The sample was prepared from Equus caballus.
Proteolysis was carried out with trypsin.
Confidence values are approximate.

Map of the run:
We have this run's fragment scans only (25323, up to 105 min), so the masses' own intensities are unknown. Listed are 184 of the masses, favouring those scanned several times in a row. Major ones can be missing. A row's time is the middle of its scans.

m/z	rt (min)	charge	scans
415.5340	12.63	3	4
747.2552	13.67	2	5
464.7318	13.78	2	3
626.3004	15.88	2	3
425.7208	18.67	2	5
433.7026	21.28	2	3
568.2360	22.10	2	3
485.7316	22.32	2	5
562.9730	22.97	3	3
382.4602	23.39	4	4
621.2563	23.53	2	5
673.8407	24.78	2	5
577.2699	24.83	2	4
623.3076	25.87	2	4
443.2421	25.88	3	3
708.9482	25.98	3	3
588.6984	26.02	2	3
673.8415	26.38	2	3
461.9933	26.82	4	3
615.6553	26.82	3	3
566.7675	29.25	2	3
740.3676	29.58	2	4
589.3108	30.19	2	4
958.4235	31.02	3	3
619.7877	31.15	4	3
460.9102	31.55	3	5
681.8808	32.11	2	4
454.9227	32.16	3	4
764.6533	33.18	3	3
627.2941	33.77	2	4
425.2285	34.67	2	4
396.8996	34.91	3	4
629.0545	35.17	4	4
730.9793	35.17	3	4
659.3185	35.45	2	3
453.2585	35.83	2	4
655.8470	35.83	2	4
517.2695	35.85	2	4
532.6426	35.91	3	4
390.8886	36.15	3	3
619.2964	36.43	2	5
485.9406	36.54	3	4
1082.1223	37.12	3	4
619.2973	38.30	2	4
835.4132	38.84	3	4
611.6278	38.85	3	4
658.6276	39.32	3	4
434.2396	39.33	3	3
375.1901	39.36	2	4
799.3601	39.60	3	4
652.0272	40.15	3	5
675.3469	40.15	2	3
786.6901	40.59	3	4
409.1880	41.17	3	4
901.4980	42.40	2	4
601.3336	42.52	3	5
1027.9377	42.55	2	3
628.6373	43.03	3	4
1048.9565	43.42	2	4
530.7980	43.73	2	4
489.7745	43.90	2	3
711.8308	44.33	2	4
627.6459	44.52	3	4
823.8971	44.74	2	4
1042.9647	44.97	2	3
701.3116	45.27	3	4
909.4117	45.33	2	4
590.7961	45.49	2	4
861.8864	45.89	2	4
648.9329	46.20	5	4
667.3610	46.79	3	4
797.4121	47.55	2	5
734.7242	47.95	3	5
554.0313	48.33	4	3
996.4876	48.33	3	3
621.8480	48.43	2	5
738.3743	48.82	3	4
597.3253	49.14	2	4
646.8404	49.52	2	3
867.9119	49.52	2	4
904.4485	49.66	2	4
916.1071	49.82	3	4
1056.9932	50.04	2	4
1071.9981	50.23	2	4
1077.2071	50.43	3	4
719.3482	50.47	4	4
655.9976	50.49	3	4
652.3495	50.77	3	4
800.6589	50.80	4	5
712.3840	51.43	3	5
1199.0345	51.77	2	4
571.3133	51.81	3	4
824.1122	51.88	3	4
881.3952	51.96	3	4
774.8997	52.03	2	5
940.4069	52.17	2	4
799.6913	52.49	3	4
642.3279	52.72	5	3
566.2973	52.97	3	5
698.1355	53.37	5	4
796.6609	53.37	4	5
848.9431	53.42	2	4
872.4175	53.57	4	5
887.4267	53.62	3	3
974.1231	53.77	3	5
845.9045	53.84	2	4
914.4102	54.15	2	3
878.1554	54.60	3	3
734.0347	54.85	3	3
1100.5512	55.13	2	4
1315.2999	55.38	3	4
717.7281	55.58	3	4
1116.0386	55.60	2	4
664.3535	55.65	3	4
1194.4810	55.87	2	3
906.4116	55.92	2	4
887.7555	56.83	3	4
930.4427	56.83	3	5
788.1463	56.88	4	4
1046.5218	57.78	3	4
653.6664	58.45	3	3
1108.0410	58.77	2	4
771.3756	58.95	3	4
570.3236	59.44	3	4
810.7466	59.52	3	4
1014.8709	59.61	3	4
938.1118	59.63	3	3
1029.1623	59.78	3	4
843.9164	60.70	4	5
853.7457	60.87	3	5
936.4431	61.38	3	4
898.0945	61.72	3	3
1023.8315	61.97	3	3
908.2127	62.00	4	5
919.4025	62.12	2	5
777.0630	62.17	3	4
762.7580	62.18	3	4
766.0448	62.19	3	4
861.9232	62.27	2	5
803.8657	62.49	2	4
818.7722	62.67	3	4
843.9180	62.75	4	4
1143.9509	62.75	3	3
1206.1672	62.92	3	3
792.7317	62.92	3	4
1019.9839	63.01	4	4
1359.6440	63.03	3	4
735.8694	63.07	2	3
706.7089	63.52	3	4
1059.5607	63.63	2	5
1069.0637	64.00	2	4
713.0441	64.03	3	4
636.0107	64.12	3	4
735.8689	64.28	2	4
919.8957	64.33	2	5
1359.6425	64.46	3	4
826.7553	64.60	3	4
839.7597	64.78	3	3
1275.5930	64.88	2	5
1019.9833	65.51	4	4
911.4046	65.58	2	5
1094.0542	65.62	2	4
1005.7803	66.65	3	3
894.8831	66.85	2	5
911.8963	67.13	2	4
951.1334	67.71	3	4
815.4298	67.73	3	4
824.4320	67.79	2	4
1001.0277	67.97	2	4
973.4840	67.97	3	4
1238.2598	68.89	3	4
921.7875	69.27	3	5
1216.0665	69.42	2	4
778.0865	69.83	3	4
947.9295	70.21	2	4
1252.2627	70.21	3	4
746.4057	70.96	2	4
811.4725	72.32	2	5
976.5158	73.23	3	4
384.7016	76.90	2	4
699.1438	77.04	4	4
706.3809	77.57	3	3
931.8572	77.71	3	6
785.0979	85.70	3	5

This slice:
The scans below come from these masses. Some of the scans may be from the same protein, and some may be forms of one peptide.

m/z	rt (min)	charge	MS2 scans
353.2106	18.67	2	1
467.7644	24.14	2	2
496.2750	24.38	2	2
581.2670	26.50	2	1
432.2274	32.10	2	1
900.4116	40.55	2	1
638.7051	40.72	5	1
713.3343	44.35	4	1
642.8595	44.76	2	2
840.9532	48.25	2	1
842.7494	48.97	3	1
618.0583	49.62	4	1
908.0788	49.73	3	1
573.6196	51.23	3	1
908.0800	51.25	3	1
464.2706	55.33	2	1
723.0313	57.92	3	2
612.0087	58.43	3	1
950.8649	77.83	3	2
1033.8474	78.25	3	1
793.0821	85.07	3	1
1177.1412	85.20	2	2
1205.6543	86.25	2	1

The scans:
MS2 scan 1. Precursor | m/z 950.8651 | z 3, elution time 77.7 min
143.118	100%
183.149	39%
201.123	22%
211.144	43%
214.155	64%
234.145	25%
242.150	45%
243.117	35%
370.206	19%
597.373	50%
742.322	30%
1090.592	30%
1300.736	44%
Possible sequences:
1) (cam)-LAQKVPTADLEDVLPLAEDITTILSK, probability 40%
Peak assignments:
143.118 → a1
183.149 → int. LP-CO
201.123 → int. LS
211.144 → int. LP
214.155 → a2
234.145 → y2
242.150 → b2
370.206 → b3
597.373 → b5
1090.592 → y10
1300.736 → y12

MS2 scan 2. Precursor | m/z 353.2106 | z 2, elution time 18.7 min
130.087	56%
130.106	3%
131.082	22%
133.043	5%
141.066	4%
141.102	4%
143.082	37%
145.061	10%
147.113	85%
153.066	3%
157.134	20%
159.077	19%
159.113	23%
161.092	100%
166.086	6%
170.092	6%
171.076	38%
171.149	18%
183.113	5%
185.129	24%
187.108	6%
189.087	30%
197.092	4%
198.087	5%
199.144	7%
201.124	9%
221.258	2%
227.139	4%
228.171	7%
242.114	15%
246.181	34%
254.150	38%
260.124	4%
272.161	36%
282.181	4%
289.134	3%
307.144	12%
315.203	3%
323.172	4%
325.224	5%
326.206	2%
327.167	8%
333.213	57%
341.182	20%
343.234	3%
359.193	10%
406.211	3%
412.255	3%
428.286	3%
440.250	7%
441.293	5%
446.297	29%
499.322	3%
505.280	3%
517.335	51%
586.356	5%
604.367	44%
Possible sequences:
1) TSALSVK, probability 99%
Peak assignments:
130.087 → y1-NH3
131.082 → int. SA-CO
141.066 → int. SA-H2O
147.113 → y1
157.134 → int. AL-CO
159.077 → int. SA
159.113 → int. SV-CO
161.092 → a2
171.076 → b2-H2O
183.113 → int. LS-H2O
185.129 → int. AL
187.108 → int. SV
189.087 → b2
201.124 → int. LS
228.171 → y2-H2O
242.114 → b3-H2O
246.181 → y2
254.150 → int. SAL-H2O
260.124 → b3
272.161 → int. SAL
315.203 → y3-H2O
333.213 → y3
359.193 → int. SALS
428.286 → y4-H2O
446.297 → y4
499.322 → y5-H2O
517.335 → y5
586.356 → y6-H2O
604.367 → y6

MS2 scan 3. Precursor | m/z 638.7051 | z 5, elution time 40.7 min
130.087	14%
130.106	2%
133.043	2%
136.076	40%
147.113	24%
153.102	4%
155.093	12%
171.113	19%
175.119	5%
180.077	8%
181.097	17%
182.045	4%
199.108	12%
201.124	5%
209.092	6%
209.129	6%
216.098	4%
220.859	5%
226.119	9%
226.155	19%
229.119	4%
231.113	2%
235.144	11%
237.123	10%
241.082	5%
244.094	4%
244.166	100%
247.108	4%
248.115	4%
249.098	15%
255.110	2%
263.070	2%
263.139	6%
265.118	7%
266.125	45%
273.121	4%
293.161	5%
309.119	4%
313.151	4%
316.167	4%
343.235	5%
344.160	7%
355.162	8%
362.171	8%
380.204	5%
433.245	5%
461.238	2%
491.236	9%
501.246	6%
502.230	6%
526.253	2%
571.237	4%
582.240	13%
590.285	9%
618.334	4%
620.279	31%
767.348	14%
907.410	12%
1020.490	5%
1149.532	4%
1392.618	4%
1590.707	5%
Possible sequences:
1) HQPQEFPTYVEPTNEEIC(cam)EAFRKDPK, probability 90%
Peak assignments:
130.087 → y1-NH3
133.043 → Imm-C(cam)
136.076 → Imm-Y
147.113 → y1
171.113 → int. PT-CO
181.097 → int. PT-H2O
199.108 → int. PT
201.124 → int. VE-CO
216.098 → int. TN
226.119 → int. QP
226.155 → y2-H2O
229.119 → int. VE
235.144 → y4-H2O^2
237.123 → int. TY-CO
244.094 → int. NE
244.166 → y2
247.108 → int. TY-H2O
248.115 → b2-H2O
249.098 → b2-NH3
263.139 → int. YV
265.118 → int. TY
266.125 → b2
313.151 → int. PTN
344.160 → int. PTY-H2O
355.162 → int. PQE
362.171 → int. PTY
461.238 → int. PTYV
491.236 → b4
502.230 → int. PQEF
571.237 → int. PTNEE
590.285 → int. PTYVE
620.279 → b5
767.348 → b6

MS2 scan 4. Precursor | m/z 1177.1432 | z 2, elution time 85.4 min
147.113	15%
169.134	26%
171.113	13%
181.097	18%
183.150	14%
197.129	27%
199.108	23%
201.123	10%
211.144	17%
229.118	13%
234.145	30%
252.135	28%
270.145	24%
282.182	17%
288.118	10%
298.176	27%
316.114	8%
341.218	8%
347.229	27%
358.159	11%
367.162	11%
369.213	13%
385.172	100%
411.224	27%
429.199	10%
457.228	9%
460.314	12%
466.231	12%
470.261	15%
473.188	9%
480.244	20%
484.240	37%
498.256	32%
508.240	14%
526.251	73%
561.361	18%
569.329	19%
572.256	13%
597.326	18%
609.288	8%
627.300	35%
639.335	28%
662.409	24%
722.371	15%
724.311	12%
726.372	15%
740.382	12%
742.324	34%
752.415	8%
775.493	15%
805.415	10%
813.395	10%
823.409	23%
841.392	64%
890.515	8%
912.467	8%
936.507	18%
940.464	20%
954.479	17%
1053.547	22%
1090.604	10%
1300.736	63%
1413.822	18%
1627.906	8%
Possible sequences:
1) VPTADLEDVLPLAEDITTILSK, probability 99%
Peak assignments:
147.113 → y1
169.134 → a2
197.129 → b2
234.145 → y2
252.135 → int. PTA-H2O
270.145 → int. PTA
282.182 → int. PLA
288.118 → int. TAD
298.176 → b3
316.114 → int. AED
341.218 → a4
347.229 → y3
358.159 → int. DLE
369.213 → b4
385.172 → int. PTAD
411.224 → int. PLAE
429.199 → int. ADLE
457.228 → int. LEDV
460.314 → y4
466.231 → b5-H2O
473.188 → int. DLED
484.240 → b5
498.256 → int. PTADL
526.251 → int. PLAED
561.361 → y5
569.329 → a6
597.326 → b6
627.300 → int. PTADLE
639.335 → int. PLAEDI
662.409 → y6
726.372 → b7
775.493 → y7
813.395 → a8
841.392 → b8
890.515 → y8
912.467 → a9
940.464 → b9
1053.547 → b10
1090.604 → y10
1300.736 → y12
1413.822 → y13
1627.906 → y15

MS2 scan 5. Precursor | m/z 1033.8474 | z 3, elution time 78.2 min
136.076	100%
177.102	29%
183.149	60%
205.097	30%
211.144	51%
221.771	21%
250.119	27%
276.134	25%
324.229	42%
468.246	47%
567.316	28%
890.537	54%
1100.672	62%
Possible sequences:
1) GFAEQFMYEYSINYGQAPLPLLVGYTK, probability 60%
Peak assignments:
136.076 → Imm-Y
177.102 → a2
183.149 → int. PL-CO
205.097 → b2
211.144 → int. PL
276.134 → b3
324.229 → int. LPL
468.246 → y4
567.316 → y5
890.537 → y8
1100.672 → y10

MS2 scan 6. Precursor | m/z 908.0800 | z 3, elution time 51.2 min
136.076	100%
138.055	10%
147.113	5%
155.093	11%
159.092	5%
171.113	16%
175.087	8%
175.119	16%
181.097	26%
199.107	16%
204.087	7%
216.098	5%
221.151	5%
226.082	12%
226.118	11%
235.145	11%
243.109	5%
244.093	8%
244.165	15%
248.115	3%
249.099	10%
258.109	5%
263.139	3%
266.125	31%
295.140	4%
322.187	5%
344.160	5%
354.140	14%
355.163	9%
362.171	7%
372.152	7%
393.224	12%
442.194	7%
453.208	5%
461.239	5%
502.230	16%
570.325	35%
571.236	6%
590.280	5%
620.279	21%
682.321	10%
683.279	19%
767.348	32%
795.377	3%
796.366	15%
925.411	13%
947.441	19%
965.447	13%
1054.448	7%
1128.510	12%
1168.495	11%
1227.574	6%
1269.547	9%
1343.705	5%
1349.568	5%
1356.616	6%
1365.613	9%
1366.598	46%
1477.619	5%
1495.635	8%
Possible sequences: no peptide assigned

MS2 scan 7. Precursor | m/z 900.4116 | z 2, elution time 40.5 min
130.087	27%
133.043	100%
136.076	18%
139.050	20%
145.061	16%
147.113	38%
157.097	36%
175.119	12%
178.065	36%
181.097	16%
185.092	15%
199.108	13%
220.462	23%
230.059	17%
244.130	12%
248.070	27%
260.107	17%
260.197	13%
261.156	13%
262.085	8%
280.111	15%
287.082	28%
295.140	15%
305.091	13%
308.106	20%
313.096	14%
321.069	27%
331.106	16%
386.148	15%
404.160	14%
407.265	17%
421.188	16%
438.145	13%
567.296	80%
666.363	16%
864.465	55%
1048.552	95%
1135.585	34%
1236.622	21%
Possible sequences:
1) VGSC(cam)C(cam)TSPSPTVC(cam)FLK, probability 99%
Peak assignments:
130.087 → y1-NH3
133.043 → Imm-C(cam)
145.061 → int. GS
147.113 → y1
157.097 → b2
181.097 → int. PT-H2O
185.092 → int. SP
199.108 → int. PT
230.059 → int. SC(cam)-H2O
244.130 → b3
248.070 → int. SC(cam)
260.107 → int. VC(cam)
260.197 → y2
262.085 → int. C(cam)T
280.111 → int. C(cam)F-CO
287.082 → int. GSC(cam)-H2O
305.091 → int. GSC(cam)
308.106 → int. C(cam)F
321.069 → int. C(cam)C(cam)
386.148 → b4-H2O
404.160 → b4
407.265 → y3
421.188 → int. C(cam)FL
567.296 → y4
666.363 → y5
864.465 → y7
1048.552 → y9
1135.585 → y10
1236.622 → y11

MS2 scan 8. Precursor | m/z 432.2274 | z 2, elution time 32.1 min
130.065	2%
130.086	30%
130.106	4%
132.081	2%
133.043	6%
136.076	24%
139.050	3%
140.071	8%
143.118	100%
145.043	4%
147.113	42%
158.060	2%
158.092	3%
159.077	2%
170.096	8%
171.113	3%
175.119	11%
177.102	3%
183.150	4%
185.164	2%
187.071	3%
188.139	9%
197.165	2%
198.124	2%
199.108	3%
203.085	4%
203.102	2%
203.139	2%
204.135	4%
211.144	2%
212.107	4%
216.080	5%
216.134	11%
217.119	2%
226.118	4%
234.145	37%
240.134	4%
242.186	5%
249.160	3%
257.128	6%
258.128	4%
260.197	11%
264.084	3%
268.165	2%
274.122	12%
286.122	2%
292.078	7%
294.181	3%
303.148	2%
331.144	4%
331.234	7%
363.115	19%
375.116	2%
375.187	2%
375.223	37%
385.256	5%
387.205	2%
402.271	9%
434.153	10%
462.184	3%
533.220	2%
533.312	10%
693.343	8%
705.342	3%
Possible sequences:
1) (cam)-LC(cam)MAALK, probability 90%
Peak assignments:
130.086 → y1-NH3
133.043 → Imm-C(cam)
143.118 → a1
147.113 → y1
171.113 → b1
203.085 → int. MA
242.186 → y2-H2O
260.197 → y2
264.084 → int. C(cam)M-CO
274.122 → int. MAA
292.078 → int. C(cam)M
303.148 → a2
331.144 → b2
331.234 → y3
363.115 → int. C(cam)MA
387.205 → int. MAAL
402.271 → y4
434.153 → int. C(cam)MAA
462.184 → b3
533.220 → b4
533.312 → y5
693.343 → y6

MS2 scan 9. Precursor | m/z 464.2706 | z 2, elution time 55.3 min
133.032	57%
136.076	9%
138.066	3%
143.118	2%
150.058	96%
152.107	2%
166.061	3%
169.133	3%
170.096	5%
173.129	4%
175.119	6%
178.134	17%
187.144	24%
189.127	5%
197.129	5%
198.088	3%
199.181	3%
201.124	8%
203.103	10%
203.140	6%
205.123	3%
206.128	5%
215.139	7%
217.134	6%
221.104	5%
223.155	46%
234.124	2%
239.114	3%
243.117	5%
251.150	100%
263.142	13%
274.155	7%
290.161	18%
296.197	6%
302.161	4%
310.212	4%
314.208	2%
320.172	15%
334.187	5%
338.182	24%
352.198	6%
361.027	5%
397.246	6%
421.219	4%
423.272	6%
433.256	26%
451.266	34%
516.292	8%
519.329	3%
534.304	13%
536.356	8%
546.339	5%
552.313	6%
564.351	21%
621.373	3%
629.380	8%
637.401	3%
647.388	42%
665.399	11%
Possible sequences:
1) HLSLLTIM, probability 99%
Peak assignments:
150.058 → y1
173.129 → int. LS-CO
187.144 → int. LT-CO
197.129 → int. LT-H2O
201.124 → int. LS
215.139 → int. LT
217.134 → b4-H2O^2
223.155 → a2
251.150 → b2
263.142 → y2
296.197 → int. LSL-H2O
314.208 → int. LSL
320.172 → b3-H2O
338.182 → b3
423.272 → a4
433.256 → b4-H2O
451.266 → b4
536.356 → a5
546.339 → b5-H2O
564.351 → b5
637.401 → a6
647.388 → b6-H2O
665.399 → b6

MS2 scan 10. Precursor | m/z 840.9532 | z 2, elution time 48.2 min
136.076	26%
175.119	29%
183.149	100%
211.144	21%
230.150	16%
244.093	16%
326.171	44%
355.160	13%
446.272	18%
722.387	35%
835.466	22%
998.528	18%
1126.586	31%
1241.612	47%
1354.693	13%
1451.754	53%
Possible sequences:
1) TKPIDQYIFELSAR, probability 99%
Peak assignments:
136.076 → Imm-Y
175.119 → y1
183.149 → int. PI-CO
211.144 → int. PI
230.150 → b2
244.093 → int. DQ
326.171 → int. PID
446.272 → y4
722.387 → y6
835.466 → y7
998.528 → y8
1126.586 → y9
1241.612 → y10
1354.693 → y11
1451.754 → y12

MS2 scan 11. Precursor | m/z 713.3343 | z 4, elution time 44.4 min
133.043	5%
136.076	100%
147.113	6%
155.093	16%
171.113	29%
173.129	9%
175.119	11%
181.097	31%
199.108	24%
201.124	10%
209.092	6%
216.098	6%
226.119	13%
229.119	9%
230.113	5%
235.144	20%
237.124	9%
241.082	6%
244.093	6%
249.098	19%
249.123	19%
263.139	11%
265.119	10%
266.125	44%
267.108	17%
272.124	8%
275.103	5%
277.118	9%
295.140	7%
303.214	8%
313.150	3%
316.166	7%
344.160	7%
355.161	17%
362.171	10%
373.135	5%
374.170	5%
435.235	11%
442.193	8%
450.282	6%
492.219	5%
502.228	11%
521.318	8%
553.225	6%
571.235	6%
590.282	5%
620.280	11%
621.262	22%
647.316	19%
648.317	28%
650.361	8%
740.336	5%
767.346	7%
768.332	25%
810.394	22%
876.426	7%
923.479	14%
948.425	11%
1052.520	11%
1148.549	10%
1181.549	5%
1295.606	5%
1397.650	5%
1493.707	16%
Possible sequences:
1) HQPQ(deam)EFPTYVEPTNEEIC(cam)EAFRK, probability 85%
2) HQ(deam)PQEFPTYVEPTNEEIC(cam)EAFRK, probability 10%
The fragments leave the site open.
Peak assignments, taking the likeliest candidate:
133.043 → Imm-C(cam)
136.076 → Imm-Y
147.113 → y1
171.113 → int. PT-CO
181.097 → int. PT-H2O
199.108 → int. PT
201.124 → int. VE-CO
216.098 → int. TN
226.119 → int. QP
229.119 → int. VE
235.144 → int. YV-CO
237.124 → int. TY-CO
244.093 → int. NE
249.098 → b2-NH3
249.123 → int. EF-CO
263.139 → int. YV
265.119 → int. TY
266.125 → b2
277.118 → int. EF
295.140 → int. PTN-H2O
303.214 → y2
313.150 → int. PTN
344.160 → int. PTY-H2O
355.161 → int. QPQ(deam)
362.171 → int. PTY
373.135 → int. NEE
374.170 → int. EFP
442.193 → int. EPTN
450.282 → y3
492.219 → b4
521.318 → y4
571.235 → int. PTNEE
590.282 → int. PTYVE
621.262 → b5
650.361 → y5
740.336 → a6
768.332 → b6
810.394 → y6
923.479 → y7
948.425 → b8-H2O
1052.520 → y8
1295.606 → y10
1493.707 → y12

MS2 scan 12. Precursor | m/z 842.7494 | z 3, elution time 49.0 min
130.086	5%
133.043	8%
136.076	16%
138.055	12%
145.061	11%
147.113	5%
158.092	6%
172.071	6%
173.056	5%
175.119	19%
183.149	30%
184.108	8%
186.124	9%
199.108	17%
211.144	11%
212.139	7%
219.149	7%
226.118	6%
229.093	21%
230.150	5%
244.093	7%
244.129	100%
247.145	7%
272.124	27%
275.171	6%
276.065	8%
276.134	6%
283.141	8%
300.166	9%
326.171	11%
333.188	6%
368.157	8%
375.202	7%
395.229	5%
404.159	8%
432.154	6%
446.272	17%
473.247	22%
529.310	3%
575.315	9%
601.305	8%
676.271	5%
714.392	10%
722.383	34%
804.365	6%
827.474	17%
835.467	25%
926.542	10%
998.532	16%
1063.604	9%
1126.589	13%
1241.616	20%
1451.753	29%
Against scan 10, this peptide measures about 845.33 Da heavier. The peaks in common include that scan's y1, y4, y6, y7, y8, y9, y10 and y12.
Possible sequences:
1) (cam)-DVC(cam)DKGNTKPIDQYIFELSAR, probability 90%
Peak assignments:
133.043 → Imm-C(cam)
136.076 → Imm-Y
145.061 → a1
158.092 → y1-NH3
172.071 → int. GN
173.056 → b1
175.119 → y1
183.149 → int. PI-CO
186.124 → int. KG
211.144 → int. PI
212.139 → int. TK-H2O
230.150 → int. TK
244.093 → int. DQ
244.129 → a2
272.124 → b2
276.065 → int. C(cam)D
300.166 → int. KGN
326.171 → int. PID
333.188 → y3
404.159 → a3
432.154 → b3
446.272 → y4
575.315 → y5
722.383 → y6
835.467 → y7
998.532 → y8
1126.589 → y9
1241.616 → y10
1451.753 → y12

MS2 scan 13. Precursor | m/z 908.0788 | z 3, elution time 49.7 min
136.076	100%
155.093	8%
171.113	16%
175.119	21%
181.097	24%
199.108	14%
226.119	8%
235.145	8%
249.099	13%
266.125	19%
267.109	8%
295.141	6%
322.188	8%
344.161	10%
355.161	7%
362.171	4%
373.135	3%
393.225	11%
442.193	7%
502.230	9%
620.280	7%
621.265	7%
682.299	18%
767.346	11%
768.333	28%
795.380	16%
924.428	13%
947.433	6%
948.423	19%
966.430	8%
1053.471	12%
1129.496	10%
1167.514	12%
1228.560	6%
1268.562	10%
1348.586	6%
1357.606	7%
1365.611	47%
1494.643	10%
Relative to scan 11, this peptide measures about 128.09 Da lighter. Shared peaks include that scan's b2, b5 and b6. Shifted by that mass: that scan's y2 to 175.119 (y1 here), y3 to 322.188 (y2 here), y4 to 393.225 (y3 here), y6 to 682.299 (y5 here), y7 to 795.380 (y6 here).
Possible sequences:
1) HQPQ(deam)EFPTYVEPTNEEIC(cam)EAFR, probability 80%
2) HQ(deam)PQEFPTYVEPTNEEIC(cam)EAFR, probability 10%
The fragments leave the site open.
Peak assignments, taking the likeliest candidate:
136.076 → Imm-Y
171.113 → int. PT-CO
175.119 → y1
181.097 → int. PT-H2O
199.108 → int. PT
226.119 → int. QP
249.099 → b2-NH3
266.125 → b2
322.188 → y2
344.161 → int. PTY-H2O
355.161 → int. QPQ(deam)
362.171 → int. PTY
373.135 → int. NEE
393.225 → y3
442.193 → int. EPTN
621.265 → b5
682.299 → y5
768.333 → b6
795.380 → y6
924.428 → y7
948.423 → b8-H2O
966.430 → b8
1053.471 → y8
1129.496 → b9
1167.514 → y9
1228.560 → b10
1268.562 → y10
1348.586 → y11-NH3
1357.606 → b11
1365.611 → y11
1494.643 → y12

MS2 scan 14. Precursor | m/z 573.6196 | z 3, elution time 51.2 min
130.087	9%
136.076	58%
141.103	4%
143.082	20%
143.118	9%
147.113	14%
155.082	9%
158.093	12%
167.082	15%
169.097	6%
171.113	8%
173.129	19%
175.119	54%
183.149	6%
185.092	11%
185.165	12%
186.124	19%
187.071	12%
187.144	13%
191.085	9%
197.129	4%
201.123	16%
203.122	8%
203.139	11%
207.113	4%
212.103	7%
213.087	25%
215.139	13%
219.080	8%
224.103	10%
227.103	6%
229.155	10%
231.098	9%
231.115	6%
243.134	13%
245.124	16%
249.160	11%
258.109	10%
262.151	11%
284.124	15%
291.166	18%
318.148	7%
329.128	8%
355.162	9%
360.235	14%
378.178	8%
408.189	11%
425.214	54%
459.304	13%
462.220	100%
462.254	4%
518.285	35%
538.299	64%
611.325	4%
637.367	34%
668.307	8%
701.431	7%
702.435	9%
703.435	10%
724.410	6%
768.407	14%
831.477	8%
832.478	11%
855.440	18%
Possible sequences:
1) GKDDFTSLSMVLYSR, probability 99%
Peak assignments:
136.076 → Imm-Y
158.093 → y1-NH3
169.097 → b2-NH3
175.119 → y1
186.124 → b2
245.124 → y2-NH3
262.151 → y2
284.124 → b3-NH3
318.148 → int. SMV
408.189 → y3-NH3
425.214 → y3
538.299 → y4
637.367 → y5
768.407 → y6
855.440 → y7

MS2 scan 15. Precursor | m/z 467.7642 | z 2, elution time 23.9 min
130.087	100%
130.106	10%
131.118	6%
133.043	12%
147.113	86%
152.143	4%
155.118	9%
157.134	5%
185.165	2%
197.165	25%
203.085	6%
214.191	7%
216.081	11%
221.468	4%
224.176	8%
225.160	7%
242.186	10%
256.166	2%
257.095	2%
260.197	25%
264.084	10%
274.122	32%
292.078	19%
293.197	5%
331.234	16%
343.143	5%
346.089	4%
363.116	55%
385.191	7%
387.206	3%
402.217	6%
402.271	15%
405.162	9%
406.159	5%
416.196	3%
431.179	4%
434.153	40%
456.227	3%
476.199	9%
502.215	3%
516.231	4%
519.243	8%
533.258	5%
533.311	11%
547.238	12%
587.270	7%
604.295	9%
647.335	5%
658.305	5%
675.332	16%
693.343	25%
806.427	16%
Relative to scan 8, the neutral mass is about 71.07 Da heavier. Recurring here: scan 8's y1, y2, y3, y4, y5 and y6. Shifted by that mass: that scan's b1 to 242.186 (b2 here), b2 to 402.217 (b3 here), b3 to 533.258 (b4 here), b4 to 604.295 (b5 here).
Possible sequences:
1) KLC(cam)MAALK, probability 99%
Peak assignments:
130.087 → y1-NH3
133.043 → Imm-C(cam)
147.113 → y1
203.085 → int. MA
214.191 → a2
224.176 → b2-H2O
225.160 → b2-NH3
242.186 → b2
256.166 → int. AAL
260.197 → y2
264.084 → int. C(cam)M-CO
274.122 → int. LC(cam)
292.078 → int. C(cam)M
331.234 → y3
363.116 → int. C(cam)MA
385.191 → b3-NH3
387.206 → int. MAAL
402.217 → b3
402.271 → y4
405.162 → int. LC(cam)M
434.153 → int. C(cam)MAA
476.199 → int. LC(cam)MA
516.231 → b4-NH3
533.258 → b4
533.311 → y5
587.270 → b5-NH3
604.295 → b5
647.335 → a6
658.305 → b6-NH3
675.332 → b6
693.343 → y6
806.427 → y7

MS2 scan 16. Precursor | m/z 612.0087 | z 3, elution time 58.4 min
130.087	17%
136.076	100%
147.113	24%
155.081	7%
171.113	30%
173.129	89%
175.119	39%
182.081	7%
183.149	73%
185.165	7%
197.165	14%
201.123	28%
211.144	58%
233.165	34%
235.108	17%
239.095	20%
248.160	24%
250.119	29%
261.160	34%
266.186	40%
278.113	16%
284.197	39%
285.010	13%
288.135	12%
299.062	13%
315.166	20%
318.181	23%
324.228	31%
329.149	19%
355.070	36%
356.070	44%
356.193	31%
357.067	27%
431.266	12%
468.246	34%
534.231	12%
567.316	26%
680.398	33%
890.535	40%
Possible sequences:
1) SINYGQAPLPLLVGYTK, probability 99%
Peak assignments:
130.087 → y1-NH3
136.076 → Imm-Y
147.113 → y1
173.129 → a2
201.123 → b2
248.160 → y2
315.166 → b3
324.228 → int. LPL
468.246 → y4
567.316 → y5
680.398 → y6
890.535 → y8

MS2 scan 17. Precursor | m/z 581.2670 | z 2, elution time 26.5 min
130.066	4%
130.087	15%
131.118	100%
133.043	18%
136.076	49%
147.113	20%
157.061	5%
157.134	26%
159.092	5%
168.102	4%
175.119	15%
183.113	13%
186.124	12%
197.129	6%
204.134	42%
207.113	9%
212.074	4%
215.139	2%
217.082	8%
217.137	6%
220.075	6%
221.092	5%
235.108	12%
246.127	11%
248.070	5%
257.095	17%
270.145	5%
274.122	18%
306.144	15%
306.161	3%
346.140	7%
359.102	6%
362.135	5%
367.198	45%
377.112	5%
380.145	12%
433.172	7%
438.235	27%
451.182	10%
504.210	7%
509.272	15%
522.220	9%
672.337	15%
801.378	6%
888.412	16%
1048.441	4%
Possible sequences:
1) LC(cam)SQ(deam)YAAYGK, probability 80%
2) IC(cam)SQ(deam)YAAYGK, probability 20%
The sequence fits with Ile and with Leu.
Peak assignments, taking the likeliest candidate:
130.087 → y1-NH3
133.043 → Imm-C(cam)
136.076 → Imm-Y
147.113 → y1
186.124 → y2-H2O
204.134 → y2
207.113 → int. YA-CO
217.082 → int. SQ(deam)
220.075 → int. C(cam)S-CO
221.092 → int. YG
235.108 → int. YA
246.127 → a2
248.070 → int. C(cam)S
274.122 → b2
306.144 → int. YAA
359.102 → int. C(cam)SQ(deam)-H2O
362.135 → int. SQ(deam)Y-H2O
367.198 → y3
377.112 → int. C(cam)SQ(deam)
380.145 → int. SQ(deam)Y
438.235 → y4
451.182 → int. SQ(deam)YA
509.272 → y5
672.337 → y6
801.378 → y7
888.412 → y8
1048.441 → y9

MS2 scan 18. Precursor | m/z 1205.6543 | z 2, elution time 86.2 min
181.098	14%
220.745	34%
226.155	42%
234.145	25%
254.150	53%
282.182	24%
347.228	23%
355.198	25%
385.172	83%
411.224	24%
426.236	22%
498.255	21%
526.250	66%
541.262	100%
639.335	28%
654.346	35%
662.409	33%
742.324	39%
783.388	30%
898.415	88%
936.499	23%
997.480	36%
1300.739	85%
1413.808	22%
Against scan 4, the neutral mass is about 57.02 Da heavier. Recurring here: that scan's y2, y3, y6, y12 and y13. Shifted by that mass: that scan's b2 to 254.150, b3 to 355.198, b4 to 426.236, b5 to 541.262, b6 to 654.346.
Possible sequences:
1) (cam)-VPTADLEDVLPLAEDITTILSK, probability 75%
Peak assignments:
226.155 → a2
234.145 → y2
254.150 → b2
282.182 → int. PLA
347.228 → y3
355.198 → b3
385.172 → int. PTAD
411.224 → int. PLAE
426.236 → b4
498.255 → int. PTADL
526.250 → int. PLAED
541.262 → b5
639.335 → int. PLAEDI
654.346 → b6
662.409 → y6
783.388 → b7
898.415 → b8
997.480 → b9
1300.739 → y12
1413.808 → y13

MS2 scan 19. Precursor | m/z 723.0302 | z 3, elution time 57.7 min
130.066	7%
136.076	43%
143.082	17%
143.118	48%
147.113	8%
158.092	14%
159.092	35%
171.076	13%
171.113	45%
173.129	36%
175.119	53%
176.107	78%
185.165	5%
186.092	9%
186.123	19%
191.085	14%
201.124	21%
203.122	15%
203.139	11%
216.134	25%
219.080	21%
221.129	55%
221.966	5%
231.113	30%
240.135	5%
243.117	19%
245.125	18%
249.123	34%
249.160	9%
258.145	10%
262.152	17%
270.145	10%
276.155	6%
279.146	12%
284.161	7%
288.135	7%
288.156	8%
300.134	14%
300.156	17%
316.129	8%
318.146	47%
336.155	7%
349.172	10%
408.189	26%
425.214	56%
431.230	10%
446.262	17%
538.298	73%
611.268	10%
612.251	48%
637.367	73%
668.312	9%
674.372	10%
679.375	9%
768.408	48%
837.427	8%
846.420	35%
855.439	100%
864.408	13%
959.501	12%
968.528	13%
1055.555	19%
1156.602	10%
Against scan 14, the neutral mass is about 448.23 Da heavier. The peaks in common include scan 14's y1, y2, y3, y4, y5, y6 and y7.
Possible sequences:
1) FTSLGKDDFTSLSMVLYSR, probability 99%
Peak assignments:
136.076 → Imm-Y
143.118 → int. LG-CO
158.092 → y1-NH3
171.113 → int. LG
173.129 → int. SL-CO
175.119 → y1
186.123 → int. GK
191.085 → int. SM-CO
201.124 → int. SL
219.080 → int. SM
221.129 → a2
231.113 → b2-H2O
240.135 → int. SLG-H2O
245.125 → y2-NH3
249.123 → b2
258.145 → int. SLG
262.152 → y2
270.145 → int. SLS-H2O
288.156 → int. SLS
318.146 → b3-H2O
336.155 → b3
408.189 → y3-NH3
425.214 → y3
431.230 → b4-H2O
538.298 → y4
637.367 → y5
768.408 → y6
837.427 → y7-H2O
855.439 → y7
864.408 → b8
968.528 → y8
1055.555 → y9
1156.602 → y10

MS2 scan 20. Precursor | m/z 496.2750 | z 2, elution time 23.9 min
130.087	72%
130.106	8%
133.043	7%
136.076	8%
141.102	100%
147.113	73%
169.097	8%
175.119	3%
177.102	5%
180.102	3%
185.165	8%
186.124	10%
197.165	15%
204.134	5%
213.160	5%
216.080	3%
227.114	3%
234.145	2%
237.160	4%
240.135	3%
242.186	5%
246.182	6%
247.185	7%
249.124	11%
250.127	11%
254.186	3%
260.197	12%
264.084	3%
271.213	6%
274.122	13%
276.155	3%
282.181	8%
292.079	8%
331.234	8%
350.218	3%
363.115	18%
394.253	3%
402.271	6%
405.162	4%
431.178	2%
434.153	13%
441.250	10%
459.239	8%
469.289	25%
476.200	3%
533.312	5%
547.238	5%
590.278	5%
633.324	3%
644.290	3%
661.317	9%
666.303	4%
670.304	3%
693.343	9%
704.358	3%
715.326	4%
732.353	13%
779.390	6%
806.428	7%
Relative to scan 15, the neutral mass is about 57.02 Da heavier. The peaks in common include that scan's y1, y2, y3, y4, y5, y6 and y7. Moved by the same mass: that scan's b3 to 459.239, b4 to 590.278, b5 to 661.317, b6 to 732.353.
Possible sequences:
1) (cam)-KLC(cam)MAALK, probability 85%
Peak assignments:
130.087 → y1-NH3
133.043 → Imm-C(cam)
147.113 → y1
186.124 → b1
242.186 → y2-H2O
260.197 → y2
264.084 → int. C(cam)M-CO
271.213 → a2
274.122 → int. LC(cam)
282.181 → b2-NH3
292.079 → int. C(cam)M
331.234 → y3
363.115 → int. C(cam)MA
402.271 → y4
405.162 → int. LC(cam)M
434.153 → int. C(cam)MAA
459.239 → b3
476.200 → int. LC(cam)MA
533.312 → y5
590.278 → b4
633.324 → a5
644.290 → b5-NH3
661.317 → b5
693.343 → y6
704.358 → a6
715.326 → b6-NH3
732.353 → b6
806.428 → y7

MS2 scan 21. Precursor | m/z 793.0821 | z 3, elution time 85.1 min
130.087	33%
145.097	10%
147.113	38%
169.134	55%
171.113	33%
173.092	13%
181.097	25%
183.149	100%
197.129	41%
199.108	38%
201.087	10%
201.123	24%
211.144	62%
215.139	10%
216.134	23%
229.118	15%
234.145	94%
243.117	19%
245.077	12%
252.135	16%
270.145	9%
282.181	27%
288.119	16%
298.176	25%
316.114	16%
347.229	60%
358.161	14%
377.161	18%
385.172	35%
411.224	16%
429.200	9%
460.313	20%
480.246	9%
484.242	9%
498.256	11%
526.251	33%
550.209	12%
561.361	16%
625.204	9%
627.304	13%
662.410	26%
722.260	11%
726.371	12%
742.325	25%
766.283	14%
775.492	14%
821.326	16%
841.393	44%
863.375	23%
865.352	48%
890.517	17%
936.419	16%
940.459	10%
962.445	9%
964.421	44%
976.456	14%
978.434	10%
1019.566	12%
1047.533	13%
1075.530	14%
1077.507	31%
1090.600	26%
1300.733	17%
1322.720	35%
Against scan 4, this peptide measures about 23.95 Da heavier. Recurring here: that scan's y3, y4, y5, y6, y7, y8, y10 and y12. Moved by the same mass: that scan's b8 to 865.352, b9 to 964.421, b10 to 1077.507.
Possible sequences:
1) VPTADLEDVLPLAEDITTILSK plus an aluminium ion in place of three protons (+23.958 Da), site not determined, probability 90%
Peak assignments:
130.087 → y1-NH3
145.097 → int. TA-CO
147.113 → y1
169.134 → a2
171.113 → int. PT-CO
173.092 → int. TA
181.097 → int. PT-H2O
183.149 → int. LP-CO
197.129 → b2
199.108 → int. PT
201.087 → int. AE
201.123 → int. LS
211.144 → int. LP
215.139 → int. IT
216.134 → y2-H2O
229.118 → int. DL
234.145 → y2
245.077 → int. ED
252.135 → int. PTA-H2O
270.145 → int. PTA
282.181 → int. PLA
288.119 → int. TAD
298.176 → b3
316.114 → int. AED
347.229 → y3
358.161 → int. DLE
385.172 → int. PTAD
411.224 → int. PLAE
429.200 → int. ADLE
460.313 → y4
484.242 → b5
498.256 → int. PTADL
526.251 → int. PLAED
561.361 → y5
662.410 → y6
726.371 → b7
775.492 → y7
865.352 → b8
890.517 → y8
964.421 → b9
1019.566 → y9
1077.507 → b10
1090.600 → y10
1300.733 → y12

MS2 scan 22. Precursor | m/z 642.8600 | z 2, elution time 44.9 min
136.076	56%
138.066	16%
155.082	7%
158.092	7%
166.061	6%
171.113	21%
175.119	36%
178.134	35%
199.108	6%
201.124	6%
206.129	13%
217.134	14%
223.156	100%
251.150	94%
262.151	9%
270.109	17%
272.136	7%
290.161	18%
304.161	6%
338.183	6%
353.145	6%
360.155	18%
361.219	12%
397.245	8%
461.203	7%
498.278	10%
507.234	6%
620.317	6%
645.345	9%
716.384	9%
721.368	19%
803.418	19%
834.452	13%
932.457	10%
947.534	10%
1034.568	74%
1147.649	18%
Relative to scan 9, this peptide measures about 357.18 Da heavier. Shared peaks include scan 9's b2 and b3. Moved by the same mass: scan 9's y1 to 507.234 (y4 here), y2 to 620.317 (y5 here).
Possible sequences:
1) HLSLLTIMSNR, probability 99%
Peak assignments:
158.092 → y1-NH3
175.119 → y1
201.124 → int. LS
223.156 → a2
251.150 → b2
272.136 → y2-NH3
338.183 → b3
507.234 → y4
620.317 → y5
721.368 → y6
834.452 → y7
947.534 → y8
1034.568 → y9
1147.649 → y10

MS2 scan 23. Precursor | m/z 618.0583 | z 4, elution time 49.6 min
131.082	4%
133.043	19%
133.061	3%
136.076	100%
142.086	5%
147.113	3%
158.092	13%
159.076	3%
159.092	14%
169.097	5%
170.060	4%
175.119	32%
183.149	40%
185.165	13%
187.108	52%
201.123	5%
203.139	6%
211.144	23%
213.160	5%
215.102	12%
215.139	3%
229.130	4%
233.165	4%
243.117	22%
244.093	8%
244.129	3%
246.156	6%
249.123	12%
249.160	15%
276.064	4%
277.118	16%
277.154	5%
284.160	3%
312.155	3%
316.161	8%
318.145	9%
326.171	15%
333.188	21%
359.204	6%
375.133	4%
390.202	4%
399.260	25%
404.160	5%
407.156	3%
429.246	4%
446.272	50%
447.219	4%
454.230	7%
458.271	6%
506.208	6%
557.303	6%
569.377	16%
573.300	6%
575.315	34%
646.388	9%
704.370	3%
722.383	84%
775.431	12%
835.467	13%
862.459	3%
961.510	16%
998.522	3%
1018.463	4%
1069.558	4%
Against scan 12, this peptide measures about 57.02 Da lighter. Recurring here: that scan's y1, y3, y4, y5, y6, y7 and y8. Shifted by that mass: scan 12's b2 to 215.102, b3 to 375.133.
Possible sequences:
1) DVC(cam)DKGNTKPIDQYIFELSAR, probability 99%
Peak assignments:
131.082 → int. SA-CO
133.043 → Imm-C(cam)
136.076 → Imm-Y
158.092 → y1-NH3
159.076 → int. SA
175.119 → y1
183.149 → int. PI-CO
187.108 → a2
201.123 → int. LS
211.144 → int. PI
215.102 → b2
229.130 → y2-NH3
244.093 → int. DQ
244.129 → int. DK
246.156 → y2
249.123 → int. FE-CO
249.160 → int. YI-CO
276.064 → int. C(cam)D
277.118 → int. FE
277.154 → int. YI
316.161 → y3-NH3
326.171 → int. PID
333.188 → y3
375.133 → b3
390.202 → int. IFE
404.160 → int. C(cam)DK
407.156 → int. DQY
429.246 → y4-NH3
446.272 → y4
454.230 → int. PIDQ
557.303 → y5-H2O
575.315 → y5
704.370 → y6-H2O
722.383 → y6
835.467 → y7
998.522 → y8
1018.463 → b9

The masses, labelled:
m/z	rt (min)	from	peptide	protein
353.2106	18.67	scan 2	TSALSVK	Vitamin D-binding protein (F6T0P6)
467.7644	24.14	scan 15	KLC(cam)MAALK	Vitamin D-binding protein (F6T0P6)
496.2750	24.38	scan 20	(cam)-KLC(cam)MAALK	Vitamin D-binding protein (F6T0P6)
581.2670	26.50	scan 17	LC(cam)SQ(deam)YAAYGK (I or L uncertain)	Vitamin D-binding protein (F6T0P6)
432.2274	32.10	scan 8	(cam)-LC(cam)MAALK	Vitamin D-binding protein (F6T0P6)
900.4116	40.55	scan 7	VGSC(cam)C(cam)TSPSPTVC(cam)FLK	Vitamin D-binding protein (F6T0P6)
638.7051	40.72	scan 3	HQPQEFPTYVEPTNEEIC(cam)EAFRKDPK	Vitamin D-binding protein (F6T0P6)
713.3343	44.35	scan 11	HQPQ(deam)EFPTYVEPTNEEIC(cam)EAFRK (site uncertain)	Vitamin D-binding protein (F6T0P6)
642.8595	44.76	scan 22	HLSLLTIMSNR	Vitamin D-binding protein (F6T0P6)
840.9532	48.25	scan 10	TKPIDQYIFELSAR	Vitamin D-binding protein (F6T0P6)
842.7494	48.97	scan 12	(cam)-DVC(cam)DKGNTKPIDQYIFELSAR	Vitamin D-binding protein (F6T0P6)
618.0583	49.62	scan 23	DVC(cam)DKGNTKPIDQYIFELSAR	Vitamin D-binding protein (F6T0P6)
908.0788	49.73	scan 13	HQPQ(deam)EFPTYVEPTNEEIC(cam)EAFR (site uncertain)	Vitamin D-binding protein (F6T0P6)
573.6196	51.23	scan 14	GKDDFTSLSMVLYSR	Vitamin D-binding protein (F6T0P6)
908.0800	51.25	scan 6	unassigned	-
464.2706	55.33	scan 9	HLSLLTIM	Vitamin D-binding protein (F6T0P6)
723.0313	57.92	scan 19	FTSLGKDDFTSLSMVLYSR	Vitamin D-binding protein (F6T0P6)
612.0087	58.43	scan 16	SINYGQAPLPLLVGYTK	Vitamin D-binding protein (F6T0P6)
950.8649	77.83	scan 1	(cam)-LAQKVPTADLEDVLPLAEDITTILSK (only a guess)	Vitamin D-binding protein (F6T0P6), if the peptide is right
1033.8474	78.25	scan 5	GFAEQFMYEYSINYGQAPLPLLVGYTK (uncertain)	Vitamin D-binding protein (F6T0P6), if the peptide is right
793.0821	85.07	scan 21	VPTADLEDVLPLAEDITTILSK plus an aluminium ion in place of three protons (+23.958 Da), site not determined	Vitamin D-binding protein (F6T0P6)
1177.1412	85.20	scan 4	VPTADLEDVLPLAEDITTILSK	Vitamin D-binding protein (F6T0P6)
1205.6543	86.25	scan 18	(cam)-VPTADLEDVLPLAEDITTILSK (uncertain)	Vitamin D-binding protein (F6T0P6), if the peptide is right

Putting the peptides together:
- Scans 2, 3, 4, 7, 8, 9, 10, 11, 12, 13, 14, 15, 16, 17, 19, 20, 21, 22 and 23: 16 peptides of Vitamin D-binding protein (GC, F6T0P6). These scans cover residues 46-64, 102-108, 134-167, 178-194, 200-215, 222-242, 257-278 and 347-367 of its 488 residues. Scans 1, 5 and 18 may belong here too.